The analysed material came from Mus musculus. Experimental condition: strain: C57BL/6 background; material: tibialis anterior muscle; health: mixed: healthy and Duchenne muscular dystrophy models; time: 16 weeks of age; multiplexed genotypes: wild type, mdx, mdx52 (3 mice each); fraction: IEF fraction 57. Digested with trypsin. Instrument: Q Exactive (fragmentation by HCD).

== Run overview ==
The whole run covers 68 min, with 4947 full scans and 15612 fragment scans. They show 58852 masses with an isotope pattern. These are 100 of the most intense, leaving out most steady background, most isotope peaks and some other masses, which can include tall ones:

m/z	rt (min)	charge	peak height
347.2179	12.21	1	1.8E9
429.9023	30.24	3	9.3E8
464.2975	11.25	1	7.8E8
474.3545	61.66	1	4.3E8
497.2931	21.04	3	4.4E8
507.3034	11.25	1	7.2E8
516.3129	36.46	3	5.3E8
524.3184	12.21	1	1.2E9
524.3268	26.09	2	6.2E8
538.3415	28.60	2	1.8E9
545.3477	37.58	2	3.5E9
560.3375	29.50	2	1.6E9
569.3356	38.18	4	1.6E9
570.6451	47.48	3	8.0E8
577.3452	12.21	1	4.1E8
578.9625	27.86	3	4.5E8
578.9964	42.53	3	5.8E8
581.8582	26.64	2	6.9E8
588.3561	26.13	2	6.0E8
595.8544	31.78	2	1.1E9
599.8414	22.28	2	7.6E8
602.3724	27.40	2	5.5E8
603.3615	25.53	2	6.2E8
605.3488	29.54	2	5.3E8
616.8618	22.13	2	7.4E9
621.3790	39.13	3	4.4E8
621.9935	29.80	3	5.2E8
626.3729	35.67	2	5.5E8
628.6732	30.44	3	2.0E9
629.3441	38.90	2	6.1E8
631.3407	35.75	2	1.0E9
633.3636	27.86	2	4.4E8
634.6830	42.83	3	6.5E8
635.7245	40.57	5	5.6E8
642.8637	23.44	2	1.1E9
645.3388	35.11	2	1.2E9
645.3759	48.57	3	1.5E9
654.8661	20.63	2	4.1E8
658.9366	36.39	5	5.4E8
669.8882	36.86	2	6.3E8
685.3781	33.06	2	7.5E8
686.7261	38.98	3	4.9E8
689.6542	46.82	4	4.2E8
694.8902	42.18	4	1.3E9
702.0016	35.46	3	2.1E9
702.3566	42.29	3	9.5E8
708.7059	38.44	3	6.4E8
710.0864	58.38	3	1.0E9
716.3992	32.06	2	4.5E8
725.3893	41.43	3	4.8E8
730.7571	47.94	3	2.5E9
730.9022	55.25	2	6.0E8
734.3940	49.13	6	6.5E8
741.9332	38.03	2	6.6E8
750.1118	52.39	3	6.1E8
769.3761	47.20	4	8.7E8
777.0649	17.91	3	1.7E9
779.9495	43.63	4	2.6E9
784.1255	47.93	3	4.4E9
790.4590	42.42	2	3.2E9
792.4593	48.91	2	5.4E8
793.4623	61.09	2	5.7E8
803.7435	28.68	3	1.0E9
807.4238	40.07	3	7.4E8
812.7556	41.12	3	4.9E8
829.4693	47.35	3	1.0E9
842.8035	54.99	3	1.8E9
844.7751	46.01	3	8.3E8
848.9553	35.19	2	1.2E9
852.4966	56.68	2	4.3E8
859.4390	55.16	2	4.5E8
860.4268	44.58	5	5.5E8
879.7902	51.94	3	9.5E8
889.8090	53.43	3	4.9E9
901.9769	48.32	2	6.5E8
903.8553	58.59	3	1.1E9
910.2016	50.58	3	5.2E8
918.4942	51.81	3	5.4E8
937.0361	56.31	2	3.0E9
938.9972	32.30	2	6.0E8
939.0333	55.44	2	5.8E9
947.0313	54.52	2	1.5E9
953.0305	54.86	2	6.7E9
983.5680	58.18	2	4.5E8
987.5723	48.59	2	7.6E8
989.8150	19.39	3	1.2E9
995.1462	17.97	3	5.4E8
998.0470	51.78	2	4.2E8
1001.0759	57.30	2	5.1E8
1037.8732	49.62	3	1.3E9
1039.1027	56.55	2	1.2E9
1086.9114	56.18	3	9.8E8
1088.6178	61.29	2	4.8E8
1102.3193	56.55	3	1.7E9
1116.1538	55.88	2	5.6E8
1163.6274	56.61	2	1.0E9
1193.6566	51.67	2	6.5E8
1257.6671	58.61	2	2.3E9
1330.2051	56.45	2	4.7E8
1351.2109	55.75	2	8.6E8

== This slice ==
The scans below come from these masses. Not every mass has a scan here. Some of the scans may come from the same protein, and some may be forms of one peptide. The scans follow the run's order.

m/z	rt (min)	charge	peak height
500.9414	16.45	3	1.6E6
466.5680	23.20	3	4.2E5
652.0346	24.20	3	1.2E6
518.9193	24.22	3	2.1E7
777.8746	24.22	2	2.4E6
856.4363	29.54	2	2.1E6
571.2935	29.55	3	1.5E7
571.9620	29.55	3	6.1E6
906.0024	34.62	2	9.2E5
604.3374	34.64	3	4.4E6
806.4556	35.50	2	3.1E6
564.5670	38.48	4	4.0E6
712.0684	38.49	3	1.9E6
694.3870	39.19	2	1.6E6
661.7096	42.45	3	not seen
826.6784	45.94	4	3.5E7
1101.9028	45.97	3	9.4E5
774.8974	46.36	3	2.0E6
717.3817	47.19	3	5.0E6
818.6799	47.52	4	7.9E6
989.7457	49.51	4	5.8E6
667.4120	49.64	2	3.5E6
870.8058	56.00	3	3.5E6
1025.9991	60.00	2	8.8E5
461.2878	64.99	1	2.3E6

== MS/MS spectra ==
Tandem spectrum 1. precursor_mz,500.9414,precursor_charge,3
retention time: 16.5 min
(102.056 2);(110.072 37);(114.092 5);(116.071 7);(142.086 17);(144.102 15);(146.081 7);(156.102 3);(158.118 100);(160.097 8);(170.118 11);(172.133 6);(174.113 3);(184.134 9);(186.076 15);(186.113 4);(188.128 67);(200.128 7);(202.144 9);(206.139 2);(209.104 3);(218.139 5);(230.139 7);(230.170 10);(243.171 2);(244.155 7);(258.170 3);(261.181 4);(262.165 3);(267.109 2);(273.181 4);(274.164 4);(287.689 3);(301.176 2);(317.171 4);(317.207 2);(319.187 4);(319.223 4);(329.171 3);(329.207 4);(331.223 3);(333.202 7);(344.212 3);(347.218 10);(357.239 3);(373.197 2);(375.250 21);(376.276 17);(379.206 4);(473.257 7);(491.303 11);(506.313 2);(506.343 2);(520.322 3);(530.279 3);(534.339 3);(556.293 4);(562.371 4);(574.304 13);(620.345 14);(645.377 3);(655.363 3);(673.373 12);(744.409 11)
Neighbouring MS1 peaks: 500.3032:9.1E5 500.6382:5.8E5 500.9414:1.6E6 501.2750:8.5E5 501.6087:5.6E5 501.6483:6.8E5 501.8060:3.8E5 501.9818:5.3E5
Best candidate: [+229.1629]-NETVAHEDK[+229.1629] (confident, 99%)
From: Nuclear pore complex protein Nup133 (Nup133, Q8R0G9)
Peak assignments:
102.056	immonium E
110.072	immonium H
230.170	whole tag
344.212	b1
376.276	y1
379.206	y4(2+)
473.257	b2
491.303	y2
556.293	b3-18
574.304	b3
620.345	y3
645.377	a4
655.363	b4-18
673.373	b4
744.409	b5

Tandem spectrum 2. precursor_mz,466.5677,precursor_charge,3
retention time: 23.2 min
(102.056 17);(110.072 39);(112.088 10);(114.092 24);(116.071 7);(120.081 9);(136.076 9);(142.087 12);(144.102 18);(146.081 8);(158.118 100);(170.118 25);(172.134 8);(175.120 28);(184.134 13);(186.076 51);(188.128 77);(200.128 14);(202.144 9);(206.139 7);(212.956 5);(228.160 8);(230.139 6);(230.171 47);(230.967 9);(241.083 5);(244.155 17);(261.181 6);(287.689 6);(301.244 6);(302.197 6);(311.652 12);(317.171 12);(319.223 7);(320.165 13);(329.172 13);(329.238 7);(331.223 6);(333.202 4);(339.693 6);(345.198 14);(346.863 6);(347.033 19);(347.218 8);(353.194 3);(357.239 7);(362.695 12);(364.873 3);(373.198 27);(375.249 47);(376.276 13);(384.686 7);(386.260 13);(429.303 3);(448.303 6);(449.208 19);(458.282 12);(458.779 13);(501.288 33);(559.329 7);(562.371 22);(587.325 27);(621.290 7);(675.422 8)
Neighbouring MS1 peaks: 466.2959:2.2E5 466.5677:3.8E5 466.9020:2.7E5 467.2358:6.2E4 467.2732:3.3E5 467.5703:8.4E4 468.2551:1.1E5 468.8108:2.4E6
Best candidate: none found

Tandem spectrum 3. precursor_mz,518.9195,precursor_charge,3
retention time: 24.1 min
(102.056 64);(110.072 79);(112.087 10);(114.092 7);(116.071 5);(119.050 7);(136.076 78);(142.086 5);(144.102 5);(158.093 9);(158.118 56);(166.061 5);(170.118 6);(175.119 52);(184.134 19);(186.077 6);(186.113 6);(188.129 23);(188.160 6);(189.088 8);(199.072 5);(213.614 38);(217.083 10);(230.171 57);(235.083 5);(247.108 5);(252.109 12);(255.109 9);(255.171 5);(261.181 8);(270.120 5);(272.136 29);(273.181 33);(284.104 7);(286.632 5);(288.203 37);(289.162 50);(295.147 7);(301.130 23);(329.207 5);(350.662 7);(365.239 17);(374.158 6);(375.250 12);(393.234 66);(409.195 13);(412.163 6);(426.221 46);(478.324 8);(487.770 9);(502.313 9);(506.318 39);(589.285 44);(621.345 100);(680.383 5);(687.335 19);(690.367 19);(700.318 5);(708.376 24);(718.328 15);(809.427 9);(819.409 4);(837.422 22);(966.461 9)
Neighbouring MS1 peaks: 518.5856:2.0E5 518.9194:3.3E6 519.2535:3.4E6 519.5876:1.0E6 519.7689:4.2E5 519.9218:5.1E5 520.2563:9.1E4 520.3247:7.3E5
Best candidate: [+229.1629]-YLDSEEYHNR (confident, 99%)
From: Small ribosomal subunit protein mS40 (Mrps18b, Q99N84)
Peak assignments:
102.056	immonium E
110.072	immonium H
112.087	immonium R-17
136.076	immonium Y
158.093	y1-17
175.119	y1
189.088	int. SE-28
199.072	int. SE-18
213.614	y3(2+)
217.083	int. SE
230.171	whole tag
252.109	int. HN
272.136	y2-17
286.632	y4-17(2+)
289.162	y2
295.147	y4(2+)
301.130	int. YH
350.662	y5-18(2+)
365.239	a1
393.234	b1
409.195	y3-17
426.221	y3
478.324	a2
506.318	b2
589.285	y4
621.345	b3
680.383	a4
690.367	b4-18
700.318	y5-18
708.376	b4
718.328	y5
809.427	a5
819.409	b5-18
837.422	b5
966.461	b6

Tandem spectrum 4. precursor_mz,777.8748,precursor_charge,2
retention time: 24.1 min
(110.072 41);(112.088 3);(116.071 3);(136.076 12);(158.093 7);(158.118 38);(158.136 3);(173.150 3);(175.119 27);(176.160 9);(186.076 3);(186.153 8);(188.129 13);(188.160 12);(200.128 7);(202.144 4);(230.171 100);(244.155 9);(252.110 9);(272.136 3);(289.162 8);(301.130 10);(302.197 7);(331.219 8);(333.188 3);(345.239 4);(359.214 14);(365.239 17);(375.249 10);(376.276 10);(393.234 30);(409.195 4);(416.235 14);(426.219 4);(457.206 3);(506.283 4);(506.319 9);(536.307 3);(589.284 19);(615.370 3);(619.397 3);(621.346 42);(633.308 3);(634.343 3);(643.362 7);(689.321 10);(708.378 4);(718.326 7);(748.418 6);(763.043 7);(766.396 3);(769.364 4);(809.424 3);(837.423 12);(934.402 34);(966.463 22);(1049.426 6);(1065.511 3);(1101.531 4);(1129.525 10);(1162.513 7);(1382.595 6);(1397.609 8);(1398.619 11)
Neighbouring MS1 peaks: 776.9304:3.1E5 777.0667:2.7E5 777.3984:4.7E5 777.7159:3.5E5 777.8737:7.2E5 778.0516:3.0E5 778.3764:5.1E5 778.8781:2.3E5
Same neutral mass as scan 3, at another charge and at about the same time. Shared peaks include scan 3's b4, b5, b6, y1, y2, y3, y4 and y5.
Best candidate: [+229.1629]-YLDSEEYHNR (confident, 99%)
From: Small ribosomal subunit protein mS40 (Mrps18b, Q99N84)
Peak assignments:
110.072	immonium H
112.088	immonium R-17
136.076	immonium Y
158.093	y1-17
175.119	y1
230.171	whole tag
252.110	int. HN
272.136	y2-17
289.162	y2
301.130	int. YH
365.239	a1
393.234	b1
409.195	y3-17
426.219	y3
506.319	b2
589.284	y4
621.346	b3
708.378	b4
718.326	y5
769.364	precursor-17(2+)
809.424	a5
837.423	b5
934.402	y7
966.463	b6
1049.426	y8
1101.531	a7
1129.525	b7
1162.513	y9

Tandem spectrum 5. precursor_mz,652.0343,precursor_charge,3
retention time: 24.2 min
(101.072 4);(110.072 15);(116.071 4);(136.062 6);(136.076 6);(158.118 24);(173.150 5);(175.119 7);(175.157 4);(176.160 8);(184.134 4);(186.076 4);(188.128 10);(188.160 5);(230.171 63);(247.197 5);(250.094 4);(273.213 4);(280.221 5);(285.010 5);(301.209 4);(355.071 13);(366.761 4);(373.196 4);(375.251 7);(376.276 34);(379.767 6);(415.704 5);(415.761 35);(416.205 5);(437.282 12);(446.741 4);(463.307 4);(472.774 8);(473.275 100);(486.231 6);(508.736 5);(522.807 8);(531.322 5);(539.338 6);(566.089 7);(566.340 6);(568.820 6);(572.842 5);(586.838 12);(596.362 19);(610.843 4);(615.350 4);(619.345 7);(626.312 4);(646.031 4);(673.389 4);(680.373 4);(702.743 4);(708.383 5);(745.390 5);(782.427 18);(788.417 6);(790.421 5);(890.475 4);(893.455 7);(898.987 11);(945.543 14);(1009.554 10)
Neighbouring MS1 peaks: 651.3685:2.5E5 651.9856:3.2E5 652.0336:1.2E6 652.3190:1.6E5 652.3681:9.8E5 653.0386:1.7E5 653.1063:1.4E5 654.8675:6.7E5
Best candidate: [+229.1629]-K[+229.1629]QDDVQGEGYK[+229.1629] (confident, 99%)
From: Ankyrin 3, epithelial (Ank3, S4R2S8)
Peak assignments:
101.072	immonium Q
136.076	immonium Y
230.171	whole tag
376.276	y1
415.761	b3(2+)
446.741	y6-18(2+)
473.275	b4(2+)
522.807	b5(2+)
539.338	y2
586.838	b6(2+)
596.362	y3
615.350	b7(2+)
646.031	precursor-18(3+)
708.383	b9(2+)
782.427	y5
893.455	y6-17
945.543	b4
1009.554	y7

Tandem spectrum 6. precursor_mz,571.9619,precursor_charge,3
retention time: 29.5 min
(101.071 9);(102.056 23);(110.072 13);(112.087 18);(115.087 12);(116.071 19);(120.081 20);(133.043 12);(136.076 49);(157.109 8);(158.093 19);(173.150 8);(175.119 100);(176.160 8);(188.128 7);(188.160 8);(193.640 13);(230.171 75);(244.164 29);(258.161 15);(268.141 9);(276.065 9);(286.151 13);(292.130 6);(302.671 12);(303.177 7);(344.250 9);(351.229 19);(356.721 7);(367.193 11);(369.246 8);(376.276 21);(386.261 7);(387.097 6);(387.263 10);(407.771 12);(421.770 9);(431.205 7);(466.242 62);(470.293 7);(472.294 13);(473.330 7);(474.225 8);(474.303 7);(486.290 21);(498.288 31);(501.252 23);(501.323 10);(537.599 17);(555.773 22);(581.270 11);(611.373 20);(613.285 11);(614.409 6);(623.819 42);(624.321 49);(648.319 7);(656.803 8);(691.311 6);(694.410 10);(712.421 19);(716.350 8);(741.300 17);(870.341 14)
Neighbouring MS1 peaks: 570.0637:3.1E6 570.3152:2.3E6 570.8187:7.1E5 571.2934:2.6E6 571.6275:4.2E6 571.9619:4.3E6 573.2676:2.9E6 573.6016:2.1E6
Best candidate: [+229.1629]-RELTLEC[+57.0215]DYQR as its M+2 isotope (confident, 99%)
From: Atypical kinase COQ8A, mitochondrial (Coq8a, Q60936)
Peak assignments:
101.071	immonium Q
102.056	immonium E
112.087	immonium R-17
133.043	immonium C(cam)
136.076	immonium Y
157.109	y1-18
158.093	y1-17
175.119	y1
193.640	b1(2+)
230.171	whole tag
258.161	b2(2+)
276.065	int. C[+57.0215]D
286.151	y2-17
292.130	int. YQ
303.177	y2
421.770	b5(2+)
466.242	y3
486.290	b6(2+)
498.288	b2-17
581.270	y4
611.373	b3-17
623.819	b8(2+)
624.321	b8(2+)+i
712.421	b4-17
741.300	y5
870.341	y6

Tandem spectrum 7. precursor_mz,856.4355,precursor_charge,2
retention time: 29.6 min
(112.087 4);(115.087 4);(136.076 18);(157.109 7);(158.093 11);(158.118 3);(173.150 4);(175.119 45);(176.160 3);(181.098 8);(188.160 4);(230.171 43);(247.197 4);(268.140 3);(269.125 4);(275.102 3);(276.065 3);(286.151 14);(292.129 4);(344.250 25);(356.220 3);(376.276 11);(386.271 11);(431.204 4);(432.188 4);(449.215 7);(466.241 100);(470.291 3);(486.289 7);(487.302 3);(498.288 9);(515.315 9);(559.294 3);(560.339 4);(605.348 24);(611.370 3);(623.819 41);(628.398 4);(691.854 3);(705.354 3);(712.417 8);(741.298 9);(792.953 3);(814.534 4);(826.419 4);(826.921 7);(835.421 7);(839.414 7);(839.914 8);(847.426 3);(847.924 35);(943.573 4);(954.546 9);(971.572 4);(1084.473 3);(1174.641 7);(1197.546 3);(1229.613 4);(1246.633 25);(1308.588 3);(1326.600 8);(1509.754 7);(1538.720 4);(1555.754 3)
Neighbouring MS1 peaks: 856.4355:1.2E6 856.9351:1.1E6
Best candidate: [+229.1629]-RELTLEC[+57.0215]DYQR (confident, 99%)
From: Atypical kinase COQ8A, mitochondrial (Coq8a, Q60936)
Peak assignments:
112.087	immonium R-17
136.076	immonium Y
157.109	y1-18
158.093	y1-17
175.119	y1
230.171	whole tag
276.065	int. C[+57.0215]D
286.151	y2-17
292.129	int. YQ
386.271	b1
449.215	y3-17
466.241	y3
486.289	b6(2+)
498.288	b2-17
515.315	b2
611.370	b3-17
623.819	b8(2+)
628.398	b3
705.354	b9(2+)
712.417	b4-17
741.298	y5
847.426	precursor-18(2+)
847.924	precursor-17(2+)
943.573	a6
954.546	b6-17
971.572	b6
1084.473	y8
1229.613	b8-17
1246.633	b8
1308.588	y10-18
1326.600	y10

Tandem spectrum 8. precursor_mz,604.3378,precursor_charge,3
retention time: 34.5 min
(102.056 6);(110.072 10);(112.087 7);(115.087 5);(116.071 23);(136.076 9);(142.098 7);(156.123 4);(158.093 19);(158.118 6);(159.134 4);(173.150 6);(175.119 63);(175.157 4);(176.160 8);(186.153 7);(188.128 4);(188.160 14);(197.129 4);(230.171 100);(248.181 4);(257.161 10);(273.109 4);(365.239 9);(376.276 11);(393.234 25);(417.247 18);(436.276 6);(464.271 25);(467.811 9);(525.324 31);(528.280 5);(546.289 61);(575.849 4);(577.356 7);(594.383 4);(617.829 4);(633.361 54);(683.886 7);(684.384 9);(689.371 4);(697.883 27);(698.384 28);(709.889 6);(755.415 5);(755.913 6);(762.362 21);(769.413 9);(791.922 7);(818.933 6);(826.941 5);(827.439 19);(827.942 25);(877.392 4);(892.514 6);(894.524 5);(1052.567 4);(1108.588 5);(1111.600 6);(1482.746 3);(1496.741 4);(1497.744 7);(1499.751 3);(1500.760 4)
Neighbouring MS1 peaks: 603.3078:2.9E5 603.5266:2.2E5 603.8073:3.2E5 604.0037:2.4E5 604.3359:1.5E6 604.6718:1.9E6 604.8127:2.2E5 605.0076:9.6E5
Best candidate: [+229.1629]-FSLK[+229.1629]DTEEEVR (confident, 99%)
From: Ryanodine receptor 2 (Ryr2, E9Q401)
Peak assignments:
102.056	immonium E
112.087	immonium R-17
158.093	y1-17
175.119	y1
230.171	whole tag
257.161	y2-17
436.276	a2
464.271	b2
467.811	b4(2+)
525.324	b5(2+)
575.849	b6(2+)
577.356	b3
617.829	y8(2+)
762.362	y6
769.413	b9(2+)
877.392	y7

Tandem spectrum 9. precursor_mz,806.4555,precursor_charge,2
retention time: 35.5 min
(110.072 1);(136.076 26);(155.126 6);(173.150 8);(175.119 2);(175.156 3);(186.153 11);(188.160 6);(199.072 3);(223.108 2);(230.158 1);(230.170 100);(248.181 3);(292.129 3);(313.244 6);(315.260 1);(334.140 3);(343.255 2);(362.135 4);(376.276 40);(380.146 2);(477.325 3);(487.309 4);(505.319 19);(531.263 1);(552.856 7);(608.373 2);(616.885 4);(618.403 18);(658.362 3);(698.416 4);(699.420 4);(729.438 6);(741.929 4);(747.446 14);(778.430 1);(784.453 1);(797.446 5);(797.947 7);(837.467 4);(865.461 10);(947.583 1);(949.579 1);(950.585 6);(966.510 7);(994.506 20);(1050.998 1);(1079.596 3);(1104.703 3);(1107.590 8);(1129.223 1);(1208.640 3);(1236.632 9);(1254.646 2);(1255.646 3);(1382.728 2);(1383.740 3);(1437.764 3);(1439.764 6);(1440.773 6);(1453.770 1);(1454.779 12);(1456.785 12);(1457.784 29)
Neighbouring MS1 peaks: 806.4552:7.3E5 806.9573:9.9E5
Best candidate: [+42.0106]-SSYQK[+229.1629]ELEK[+229.1629] (confident, 99%)
From: Tropomodulin-4 (Tmod4, Q9JLH8)
Peak assignments:
136.076	immonium Y
199.072	b2-18
230.170	whole tag
292.129	int. YQ
362.135	b3-18
376.276	y1
380.146	b3
487.309	y2-18
505.319	y2
552.856	y5(2+)
608.373	y6-17(2+)
616.885	y6(2+)
618.403	y3
698.416	y7(2+)
729.438	y4-18
741.929	y8(2+)
747.446	y4
778.430	int. YQK[+229.1629]E
797.446	precursor-18(2+)
797.947	precursor-17(2+)
837.467	a5
865.461	b5
966.510	a6
994.506	b6
1079.596	a7
1104.703	y5
1107.590	b7
1208.640	a8
1236.632	b8

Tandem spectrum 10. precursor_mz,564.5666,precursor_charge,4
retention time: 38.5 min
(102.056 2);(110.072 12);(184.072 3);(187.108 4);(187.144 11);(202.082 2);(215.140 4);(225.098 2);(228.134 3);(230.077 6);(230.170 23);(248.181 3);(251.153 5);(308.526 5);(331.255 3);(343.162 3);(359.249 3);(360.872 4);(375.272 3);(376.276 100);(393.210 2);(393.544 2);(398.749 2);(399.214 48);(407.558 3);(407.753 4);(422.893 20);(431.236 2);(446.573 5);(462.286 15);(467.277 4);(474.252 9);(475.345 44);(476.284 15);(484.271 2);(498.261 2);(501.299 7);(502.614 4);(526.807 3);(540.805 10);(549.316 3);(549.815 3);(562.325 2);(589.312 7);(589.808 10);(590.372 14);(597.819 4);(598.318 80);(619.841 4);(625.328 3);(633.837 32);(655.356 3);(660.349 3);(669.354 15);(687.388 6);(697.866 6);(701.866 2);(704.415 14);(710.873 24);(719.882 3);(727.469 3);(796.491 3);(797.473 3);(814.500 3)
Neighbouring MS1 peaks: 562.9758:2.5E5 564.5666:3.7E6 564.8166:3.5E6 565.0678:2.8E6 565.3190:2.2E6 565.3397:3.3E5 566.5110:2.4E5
Best candidate: [+229.1629]-RDLLSHEDAATLNDVK[+229.1629] (confident, 99%)
From: Calcium uniporter protein, mitochondrial (Mcu, Q3UMR5)
Peak assignments:
102.056	immonium E
110.072	immonium H
187.144	int. TL-28
202.082	int. ND-28
215.140	int. TL
225.098	int. SH
228.134	int. LN
230.077	int. ND
230.170	whole tag
251.153	b2(2+)
343.162	int. LND
359.249	y1-17
360.872	b7(3+)
376.276	y1
398.749	b5-18(2+)
399.214	b8(3+)
407.753	b5(2+)
422.893	b9(3+)
446.573	b10(3+)
467.277	b6-18(2+)
475.345	y2
476.284	b6(2+)
484.271	b2-17
501.299	b2
540.805	b7(2+)
589.312	b8-18(2+)
589.808	b8-17(2+)
590.372	y3
598.318	b8(2+)
625.328	b9-17(2+)
633.837	b9(2+)
660.349	b10-18(2+)
669.354	b10(2+)
687.388	y4-17
704.415	y4
710.873	b11-18(2+)
719.882	b11(2+)
727.469	b4
796.491	b5-18
797.473	b5-17
814.500	b5

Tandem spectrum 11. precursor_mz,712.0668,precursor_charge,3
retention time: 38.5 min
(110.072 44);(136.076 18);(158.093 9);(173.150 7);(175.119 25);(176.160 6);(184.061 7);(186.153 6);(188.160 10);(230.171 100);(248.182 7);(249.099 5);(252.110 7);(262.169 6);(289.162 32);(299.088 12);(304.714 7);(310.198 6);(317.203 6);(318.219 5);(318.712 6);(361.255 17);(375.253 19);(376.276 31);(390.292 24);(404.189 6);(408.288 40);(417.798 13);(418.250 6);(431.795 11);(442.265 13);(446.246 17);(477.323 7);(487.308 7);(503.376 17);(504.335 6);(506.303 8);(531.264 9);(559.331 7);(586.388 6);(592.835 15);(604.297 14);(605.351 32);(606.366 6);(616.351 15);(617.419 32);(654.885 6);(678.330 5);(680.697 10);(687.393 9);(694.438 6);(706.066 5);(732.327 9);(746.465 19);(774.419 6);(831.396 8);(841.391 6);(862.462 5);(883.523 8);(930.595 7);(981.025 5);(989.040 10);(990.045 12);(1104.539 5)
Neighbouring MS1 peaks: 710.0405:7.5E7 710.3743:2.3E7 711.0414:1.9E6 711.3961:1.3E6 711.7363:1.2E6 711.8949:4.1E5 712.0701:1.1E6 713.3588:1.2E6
Best candidate: [+229.1629]-SELGASSENVDVIAK[+229.1629]R as its M+1 isotope (tentative, 60%); alternatively [+229.1629]-SELGASSEN[+0.9840]VDVIAK[+229.1629]R (doubtful, 20%)
Either deamidation, or the instrument picked a heavier isotope.
From: Nondiscriminating glutamyl-tRNA synthetase EARS2, mitochondrial (Ears2, Q9CXJ1), if the peptide is right
Peak assignments for the first candidate:
158.093	y1-17
175.119	y1
230.171	whole tag
317.203	b1
408.288	y5(2+)
418.250	a2
446.246	b2
559.331	b3
586.388	y3-17
616.351	b4
687.393	b5
706.066	precursor-17(3+)
774.419	b6
930.595	y6
1104.539	b9

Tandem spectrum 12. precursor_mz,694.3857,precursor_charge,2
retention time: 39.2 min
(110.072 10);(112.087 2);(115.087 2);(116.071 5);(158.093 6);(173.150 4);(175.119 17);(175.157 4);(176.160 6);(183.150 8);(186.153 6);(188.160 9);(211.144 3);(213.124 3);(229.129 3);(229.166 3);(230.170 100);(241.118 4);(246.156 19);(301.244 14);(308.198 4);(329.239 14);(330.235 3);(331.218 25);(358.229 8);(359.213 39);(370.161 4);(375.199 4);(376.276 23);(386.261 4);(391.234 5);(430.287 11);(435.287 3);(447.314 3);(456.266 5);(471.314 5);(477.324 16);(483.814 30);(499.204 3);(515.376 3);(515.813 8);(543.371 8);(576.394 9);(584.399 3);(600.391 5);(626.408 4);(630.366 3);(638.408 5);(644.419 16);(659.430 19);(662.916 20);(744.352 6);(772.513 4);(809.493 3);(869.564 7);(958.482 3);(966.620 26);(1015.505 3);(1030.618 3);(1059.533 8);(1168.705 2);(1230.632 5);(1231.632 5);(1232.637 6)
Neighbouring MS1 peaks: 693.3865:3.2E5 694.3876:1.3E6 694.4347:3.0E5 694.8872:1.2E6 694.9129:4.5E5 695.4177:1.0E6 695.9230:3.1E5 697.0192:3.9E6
Best candidate: [+229.1629]-VTLTPEE[+14.0157]EAR (tentative, 45%); alternatively [+229.1629]-VTLTPE[+14.0157]EEAR (tentative, 45%)
These differ only in where the modification sits.
From: L-lactate dehydrogenase A chain (Ldha, P06151)
Peak assignments for the first candidate:
112.087	immonium R-17
158.093	y1-17
175.119	y1
229.129	y2-17
230.170	whole tag
246.156	y2
301.244	a1
329.239	b1
370.161	int. PEE[+14.0157]
375.199	y3
430.287	b2
499.204	int. PEE[+14.0157]E
515.376	a3
543.371	b3
626.408	b4-18
644.419	b4
744.352	y6
958.482	y8
1059.533	y9

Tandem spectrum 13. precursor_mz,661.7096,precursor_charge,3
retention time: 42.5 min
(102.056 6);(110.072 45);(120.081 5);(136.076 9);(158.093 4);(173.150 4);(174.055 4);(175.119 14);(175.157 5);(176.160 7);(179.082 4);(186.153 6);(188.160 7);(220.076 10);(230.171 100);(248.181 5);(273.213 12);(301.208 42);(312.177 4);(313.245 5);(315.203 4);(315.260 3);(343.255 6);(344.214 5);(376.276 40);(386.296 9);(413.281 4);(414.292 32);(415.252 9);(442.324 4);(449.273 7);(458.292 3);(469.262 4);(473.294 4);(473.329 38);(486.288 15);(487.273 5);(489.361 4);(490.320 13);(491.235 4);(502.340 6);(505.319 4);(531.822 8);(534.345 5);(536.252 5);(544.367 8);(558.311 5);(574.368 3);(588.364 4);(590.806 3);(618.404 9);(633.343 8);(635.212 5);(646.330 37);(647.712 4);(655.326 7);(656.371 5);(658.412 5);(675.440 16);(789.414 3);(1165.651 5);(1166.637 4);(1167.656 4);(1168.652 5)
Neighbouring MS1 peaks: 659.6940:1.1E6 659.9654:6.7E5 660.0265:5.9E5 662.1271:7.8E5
Best candidate: unassigned

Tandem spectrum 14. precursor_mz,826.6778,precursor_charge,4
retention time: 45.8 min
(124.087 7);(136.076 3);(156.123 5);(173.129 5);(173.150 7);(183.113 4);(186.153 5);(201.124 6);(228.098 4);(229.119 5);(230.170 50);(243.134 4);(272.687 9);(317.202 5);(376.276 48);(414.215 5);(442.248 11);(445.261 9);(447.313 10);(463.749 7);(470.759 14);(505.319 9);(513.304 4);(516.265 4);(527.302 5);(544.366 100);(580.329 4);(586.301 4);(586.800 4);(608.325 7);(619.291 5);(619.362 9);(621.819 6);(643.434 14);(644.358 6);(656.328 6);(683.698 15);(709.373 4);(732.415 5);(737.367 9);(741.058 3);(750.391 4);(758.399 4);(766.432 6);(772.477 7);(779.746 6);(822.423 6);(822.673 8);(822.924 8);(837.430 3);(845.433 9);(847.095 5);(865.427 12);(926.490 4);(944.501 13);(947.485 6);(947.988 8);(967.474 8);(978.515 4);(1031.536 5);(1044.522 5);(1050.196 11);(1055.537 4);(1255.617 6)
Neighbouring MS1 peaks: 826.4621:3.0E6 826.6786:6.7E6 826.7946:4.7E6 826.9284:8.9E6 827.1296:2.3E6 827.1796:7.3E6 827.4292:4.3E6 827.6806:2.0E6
Best candidate: [+229.1629]-SQYEQLAEQNRK[+229.1629]DAEAW[+31.9898]FNEK[+229.1629] (fairly confident, 90%)
From: Keratin, type I cytoskeletal 10 (KRT10, P13645, Homo sapiens) (or a close relative), a common contaminant
Peak assignments:
136.076	immonium Y
230.170	whole tag
317.202	b1
376.276	y1
445.261	b2
505.319	y2
580.329	a3
608.325	b3
619.362	y3
683.698	b13(3+)
709.373	y13(3+)
737.367	b4
750.391	b15(3+)
766.432	y4
822.423	precursor-17(4+)
822.673	precursor-17(4+)+i
822.924	precursor-17(4+)+2i
837.430	a5
865.427	b5
967.474	y5-17
978.515	b6
1031.536	b7-18
1055.537	y6
1255.617	y8

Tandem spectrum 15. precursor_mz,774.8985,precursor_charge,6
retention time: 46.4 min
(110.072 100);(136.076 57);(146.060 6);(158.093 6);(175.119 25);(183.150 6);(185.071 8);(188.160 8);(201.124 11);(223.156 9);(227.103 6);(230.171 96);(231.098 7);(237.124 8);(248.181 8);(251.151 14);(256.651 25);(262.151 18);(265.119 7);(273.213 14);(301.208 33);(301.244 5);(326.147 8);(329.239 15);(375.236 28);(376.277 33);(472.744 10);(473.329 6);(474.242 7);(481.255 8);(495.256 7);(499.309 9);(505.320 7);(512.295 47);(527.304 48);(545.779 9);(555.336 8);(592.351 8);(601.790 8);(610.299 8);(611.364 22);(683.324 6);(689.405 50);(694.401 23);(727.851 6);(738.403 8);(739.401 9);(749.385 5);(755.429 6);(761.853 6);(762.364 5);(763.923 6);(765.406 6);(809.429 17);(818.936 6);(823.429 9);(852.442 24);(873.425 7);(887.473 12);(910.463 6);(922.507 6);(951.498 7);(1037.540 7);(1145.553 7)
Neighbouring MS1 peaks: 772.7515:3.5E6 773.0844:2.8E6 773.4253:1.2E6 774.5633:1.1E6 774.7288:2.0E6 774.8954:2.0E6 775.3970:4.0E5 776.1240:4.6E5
Best candidate: [+229.1629]-APEPNNHTEYASIETGK[+229.1629]VPRPEDTLTYADLDM[+15.9949]VHLSR as its M+3 isotope (fairly confident, 85%)
From: Tyrosine-protein phosphatase non-receptor type substrate 1 (Sirpa, P97797)
Peak assignments:
110.072	immonium H
136.076	immonium Y
158.093	y1-17
175.119	y1
201.124	int. SI
223.156	int. HL-28
227.103	int. PE
230.171	whole tag
231.098	int. TE
237.124	int. TY-28
251.151	int. HL
256.651	y4(2+)
262.151	y2
265.119	int. TY
273.213	a1
301.208	b1
326.147	int. PNN
375.236	y3
495.256	b7(2+)
499.309	a3
512.295	y4
527.304	b3
545.779	b8(2+)
601.790	b9-17(2+)
610.299	b9(2+)
611.364	y5
683.324	b10-17(2+)
694.401	y6-64
738.403	b5
739.401	b5+i
809.429	y7-64
852.442	b6
873.425	y7
922.507	y8-64
1037.540	y9-64

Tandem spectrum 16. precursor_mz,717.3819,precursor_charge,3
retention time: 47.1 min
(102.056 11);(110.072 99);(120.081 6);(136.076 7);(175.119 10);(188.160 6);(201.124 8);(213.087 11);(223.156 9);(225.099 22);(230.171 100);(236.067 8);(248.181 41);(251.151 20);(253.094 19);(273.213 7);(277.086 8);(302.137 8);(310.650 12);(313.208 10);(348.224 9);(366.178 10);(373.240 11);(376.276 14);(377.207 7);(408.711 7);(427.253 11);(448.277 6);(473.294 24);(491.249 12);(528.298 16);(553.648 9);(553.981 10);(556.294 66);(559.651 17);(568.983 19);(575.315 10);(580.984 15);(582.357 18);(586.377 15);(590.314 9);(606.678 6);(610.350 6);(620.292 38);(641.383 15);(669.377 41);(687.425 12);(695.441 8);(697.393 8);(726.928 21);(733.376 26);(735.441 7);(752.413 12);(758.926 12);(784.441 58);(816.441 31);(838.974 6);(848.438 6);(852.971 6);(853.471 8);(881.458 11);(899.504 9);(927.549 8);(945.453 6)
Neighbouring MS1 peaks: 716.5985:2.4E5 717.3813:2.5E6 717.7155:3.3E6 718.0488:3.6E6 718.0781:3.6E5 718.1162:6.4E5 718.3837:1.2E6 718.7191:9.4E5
Best candidate: [+229.1629]-M[+15.9949]NEIM[+15.9949]ETLK[+229.1629]DHLSV (fairly confident, 90%)
From: BRCA2 and CDKN1A-interacting protein (Bccip, Q9CWI3)
Peak assignments:
102.056	immonium E
110.072	immonium H
230.171	whole tag
377.207	b1
427.253	b2-64
491.249	b2
556.294	b3-64
620.292	b3
669.377	b4-64
733.376	b4
848.438	b10(2+)
927.549	y6
945.453	b6-64

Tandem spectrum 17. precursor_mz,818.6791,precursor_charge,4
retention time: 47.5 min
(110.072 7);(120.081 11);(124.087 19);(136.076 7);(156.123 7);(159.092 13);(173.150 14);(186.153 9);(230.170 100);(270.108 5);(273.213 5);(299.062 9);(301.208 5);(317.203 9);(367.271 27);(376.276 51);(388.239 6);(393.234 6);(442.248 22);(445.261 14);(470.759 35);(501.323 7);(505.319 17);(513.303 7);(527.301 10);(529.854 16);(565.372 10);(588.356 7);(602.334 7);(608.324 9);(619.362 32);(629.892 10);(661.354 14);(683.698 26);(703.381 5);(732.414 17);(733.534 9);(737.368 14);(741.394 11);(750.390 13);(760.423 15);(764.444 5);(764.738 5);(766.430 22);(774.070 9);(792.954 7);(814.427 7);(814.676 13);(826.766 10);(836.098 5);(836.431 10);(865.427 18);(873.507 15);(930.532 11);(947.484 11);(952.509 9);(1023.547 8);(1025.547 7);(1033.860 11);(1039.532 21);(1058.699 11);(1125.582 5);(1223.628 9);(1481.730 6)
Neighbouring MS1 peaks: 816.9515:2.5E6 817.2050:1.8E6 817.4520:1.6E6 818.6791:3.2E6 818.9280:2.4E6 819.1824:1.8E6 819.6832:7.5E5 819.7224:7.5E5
Relative to scan 14, this peptide measures about 31.99 Da lighter. Recurring here: that scan's b4, b5, b13(3+), b15(3+), y1, y2, y3 and y4. Shifted by that mass: scan 14's y6 to 1023.547, y8 to 1223.628.
Best candidate: [+229.1629]-SQYEQLAEQNRK[+229.1629]DAEAWFNEK[+229.1629] (confident, 99%)
From: Keratin, type I cytoskeletal 10 (KRT10, P13645, Homo sapiens) (or a close relative), a common contaminant
Peak assignments:
120.081	immonium F
136.076	immonium Y
159.092	immonium W
230.170	whole tag
317.203	b1
376.276	y1
445.261	b2
505.319	y2
602.334	y3-17
608.324	b3
619.362	y3
683.698	b13(3+)
737.368	b4
750.390	b15(3+)
766.430	y4
774.070	b16(3+)
814.427	precursor-17(4+)
814.676	precursor-17(4+)+i
836.098	b17(3+)
836.431	b17(3+)+i
865.427	b5
952.509	y5
1023.547	y6
1223.628	y8

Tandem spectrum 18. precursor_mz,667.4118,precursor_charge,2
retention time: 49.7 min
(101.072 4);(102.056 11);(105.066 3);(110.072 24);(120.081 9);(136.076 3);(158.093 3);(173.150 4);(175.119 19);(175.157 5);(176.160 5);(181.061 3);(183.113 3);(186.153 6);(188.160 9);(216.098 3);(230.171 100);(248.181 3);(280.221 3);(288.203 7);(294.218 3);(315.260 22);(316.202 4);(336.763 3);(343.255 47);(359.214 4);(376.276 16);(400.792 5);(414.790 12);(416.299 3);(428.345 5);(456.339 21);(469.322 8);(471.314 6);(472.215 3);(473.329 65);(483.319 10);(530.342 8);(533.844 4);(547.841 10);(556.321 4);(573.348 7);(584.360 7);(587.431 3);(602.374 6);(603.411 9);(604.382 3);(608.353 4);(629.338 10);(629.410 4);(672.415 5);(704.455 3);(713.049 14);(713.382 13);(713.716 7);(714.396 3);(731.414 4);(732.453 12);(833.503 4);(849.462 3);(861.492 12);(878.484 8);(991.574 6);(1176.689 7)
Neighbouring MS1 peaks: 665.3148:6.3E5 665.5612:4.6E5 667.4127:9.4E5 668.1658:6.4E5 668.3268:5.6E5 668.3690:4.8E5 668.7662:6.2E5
Best candidate: [+229.1629]-LIFEEPK[+229.1629] (confident, 99%)
From: E3 ubiquitin-protein ligase TRIM56 (Trim56, Q80VI1)
Peak assignments:
102.056	immonium E
120.081	immonium F
230.171	whole tag
315.260	a1
343.255	b1
376.276	y1
428.345	a2
456.339	b2
473.329	y2
584.360	y3-18
602.374	y3
603.411	b3
704.455	a4
714.396	y4-17
731.414	y4
732.453	b4
833.503	a5
861.492	b5
878.484	y5
991.574	y6

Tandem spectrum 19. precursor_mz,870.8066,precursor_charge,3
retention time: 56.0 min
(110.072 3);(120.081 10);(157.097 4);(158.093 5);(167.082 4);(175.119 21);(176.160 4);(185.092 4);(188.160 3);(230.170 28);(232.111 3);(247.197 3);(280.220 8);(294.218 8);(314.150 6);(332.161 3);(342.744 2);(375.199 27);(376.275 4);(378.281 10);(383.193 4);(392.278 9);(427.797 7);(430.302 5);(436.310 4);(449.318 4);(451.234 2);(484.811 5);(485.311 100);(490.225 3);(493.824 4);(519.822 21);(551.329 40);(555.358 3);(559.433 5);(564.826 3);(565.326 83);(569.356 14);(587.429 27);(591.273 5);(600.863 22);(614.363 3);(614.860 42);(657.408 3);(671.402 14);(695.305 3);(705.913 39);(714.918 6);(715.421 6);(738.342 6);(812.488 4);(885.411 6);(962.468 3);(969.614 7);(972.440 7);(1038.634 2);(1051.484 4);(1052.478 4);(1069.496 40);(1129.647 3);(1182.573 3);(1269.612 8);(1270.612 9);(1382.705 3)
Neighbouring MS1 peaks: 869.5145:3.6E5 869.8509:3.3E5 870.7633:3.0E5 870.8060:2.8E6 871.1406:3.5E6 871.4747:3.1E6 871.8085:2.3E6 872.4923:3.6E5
Best candidate: [+229.1629]-K[+229.1629]PVADC[+57.0215]VISIPSFFTDAER (confident, 99%)
From: Heat shock 70 kDa protein 4L (Hspa4l, P48722)
Peak assignments:
120.081	immonium F
157.097	int. PS-28
158.093	y1-17
167.082	int. PS-18
175.119	y1
185.092	int. PS
230.170	whole tag
294.218	b1(2+)
314.150	int. PSF-18
332.161	int. PSF
342.744	b2(2+)
375.199	y3
383.193	int. PVAD
392.278	b3(2+)
427.797	b4(2+)
485.311	b5(2+)
490.225	y4
559.433	a1
565.326	b6(2+)
587.429	b1
591.273	y5
614.860	b7(2+)
671.402	b8(2+)
695.305	int. PSFFTD
705.913	b9-18(2+)
714.918	b9(2+)
715.421	b9(2+)+i
738.342	y6
885.411	y7
969.614	b5
972.440	y8
1051.484	y9-18
1052.478	y9-17
1069.496	y9
1129.647	b6
1182.573	y10
1269.612	y11
1270.612	y11+i
1382.705	y12

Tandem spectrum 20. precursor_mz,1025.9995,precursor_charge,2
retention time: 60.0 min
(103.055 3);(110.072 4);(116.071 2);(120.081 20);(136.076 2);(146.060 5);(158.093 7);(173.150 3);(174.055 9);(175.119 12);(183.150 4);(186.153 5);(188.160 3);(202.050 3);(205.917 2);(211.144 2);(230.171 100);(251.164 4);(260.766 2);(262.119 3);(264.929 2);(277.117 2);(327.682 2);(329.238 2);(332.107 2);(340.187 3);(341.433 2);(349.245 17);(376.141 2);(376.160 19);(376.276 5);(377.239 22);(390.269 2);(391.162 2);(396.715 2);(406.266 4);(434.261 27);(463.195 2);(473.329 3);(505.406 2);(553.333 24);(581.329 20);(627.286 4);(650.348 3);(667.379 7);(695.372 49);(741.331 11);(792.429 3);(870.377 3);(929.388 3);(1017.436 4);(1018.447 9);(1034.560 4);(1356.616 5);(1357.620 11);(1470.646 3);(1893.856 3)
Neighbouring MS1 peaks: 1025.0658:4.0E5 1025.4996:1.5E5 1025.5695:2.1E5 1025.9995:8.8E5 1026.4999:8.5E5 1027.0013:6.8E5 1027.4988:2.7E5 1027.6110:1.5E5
Best candidate: [+229.1629]-FGFNPLEFENFSW[+31.9898]R (fairly confident, 90%)
From: Laminin subunit alpha-5 (Lama5, Q61001)
Peak assignments:
120.081	immonium F
158.093	y1-17
175.119	y1
183.150	int. PL-28
211.144	int. PL
230.171	whole tag
262.119	int. FN
277.117	int. EF
340.187	int. PLE
349.245	a1
376.160	y2-17
377.239	b1
391.162	int. FEN
406.266	a2
434.261	b2
463.195	y3-17
553.333	a3
581.329	b3
627.286	y4
667.379	a4
695.372	b4
741.331	y5
792.429	b5
870.377	y6
1017.436	y7
1034.560	b7
1356.616	y10
1470.646	y11

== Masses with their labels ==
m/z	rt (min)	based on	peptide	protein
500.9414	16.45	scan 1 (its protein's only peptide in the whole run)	[+229.1629]-NETVAHEDK[+229.1629]	Nup133 (rests on one peptide)
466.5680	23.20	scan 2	unassigned	-
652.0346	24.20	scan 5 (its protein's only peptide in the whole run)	[+229.1629]-K[+229.1629]QDDVQGEGYK[+229.1629]	Ank3 (rests on one peptide)
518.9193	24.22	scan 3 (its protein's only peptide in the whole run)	[+229.1629]-YLDSEEYHNR	Mrps18b (rests on one peptide)
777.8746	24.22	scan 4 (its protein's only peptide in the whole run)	[+229.1629]-YLDSEEYHNR	Mrps18b (rests on one peptide)
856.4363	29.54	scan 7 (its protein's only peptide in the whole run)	[+229.1629]-RELTLEC[+57.0215]DYQR	Coq8a (rests on one peptide)
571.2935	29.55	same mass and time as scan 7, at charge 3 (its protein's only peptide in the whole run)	[+229.1629]-RELTLEC[+57.0215]DYQR	Coq8a (rests on one peptide)
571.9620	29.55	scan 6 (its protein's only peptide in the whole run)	[+229.1629]-RELTLEC[+57.0215]DYQR as its M+2 isotope	Coq8a (rests on one peptide)
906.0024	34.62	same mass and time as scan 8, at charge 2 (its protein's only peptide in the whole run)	[+229.1629]-FSLK[+229.1629]DTEEEVR	Ryr2 (rests on one peptide)
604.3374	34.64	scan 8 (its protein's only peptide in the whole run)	[+229.1629]-FSLK[+229.1629]DTEEEVR	Ryr2 (rests on one peptide)
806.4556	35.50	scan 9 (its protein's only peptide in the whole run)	[+42.0106]-SSYQK[+229.1629]ELEK[+229.1629]	Tmod4 (rests on one peptide)
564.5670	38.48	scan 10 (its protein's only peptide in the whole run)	[+229.1629]-RDLLSHEDAATLNDVK[+229.1629]	Mcu (rests on one peptide)
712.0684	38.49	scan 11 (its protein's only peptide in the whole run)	[+229.1629]-SELGASSENVDVIAK[+229.1629]R as its M+1 isotope (uncertain)	Ears2, if the peptide is right (rests on one peptide)
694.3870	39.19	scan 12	[+229.1629]-VTLTPEE[+14.0157]EAR (site uncertain)	Ldha
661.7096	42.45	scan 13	unassigned	-
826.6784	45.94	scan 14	[+229.1629]-SQYEQLAEQNRK[+229.1629]DAEAW[+31.9898]FNEK[+229.1629]	KRT10 of Homo sapiens (or a close relative), a contaminant
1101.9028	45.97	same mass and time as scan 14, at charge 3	[+229.1629]-SQYEQLAEQNRK[+229.1629]DAEAW[+31.9898]FNEK[+229.1629]	KRT10 of Homo sapiens (or a close relative), a contaminant
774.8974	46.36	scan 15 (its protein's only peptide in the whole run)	[+229.1629]-APEPNNHTEYASIETGK[+229.1629]VPRPEDTLTYADLDM[+15.9949]VHLSR as its M+3 isotope	Sirpa (rests on one peptide)
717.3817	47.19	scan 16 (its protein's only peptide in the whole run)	[+229.1629]-M[+15.9949]NEIM[+15.9949]ETLK[+229.1629]DHLSV	Bccip (rests on one peptide)
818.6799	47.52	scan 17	[+229.1629]-SQYEQLAEQNRK[+229.1629]DAEAWFNEK[+229.1629]	KRT10 of Homo sapiens (or a close relative), a contaminant
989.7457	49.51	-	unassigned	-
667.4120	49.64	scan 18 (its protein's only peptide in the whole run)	[+229.1629]-LIFEEPK[+229.1629]	Trim56 (rests on one peptide)
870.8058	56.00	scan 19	[+229.1629]-K[+229.1629]PVADC[+57.0215]VISIPSFFTDAER	Hspa4l
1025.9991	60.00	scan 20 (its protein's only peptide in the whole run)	[+229.1629]-FGFNPLEFENFSW[+31.9898]R	Lama5 (rests on one peptide)
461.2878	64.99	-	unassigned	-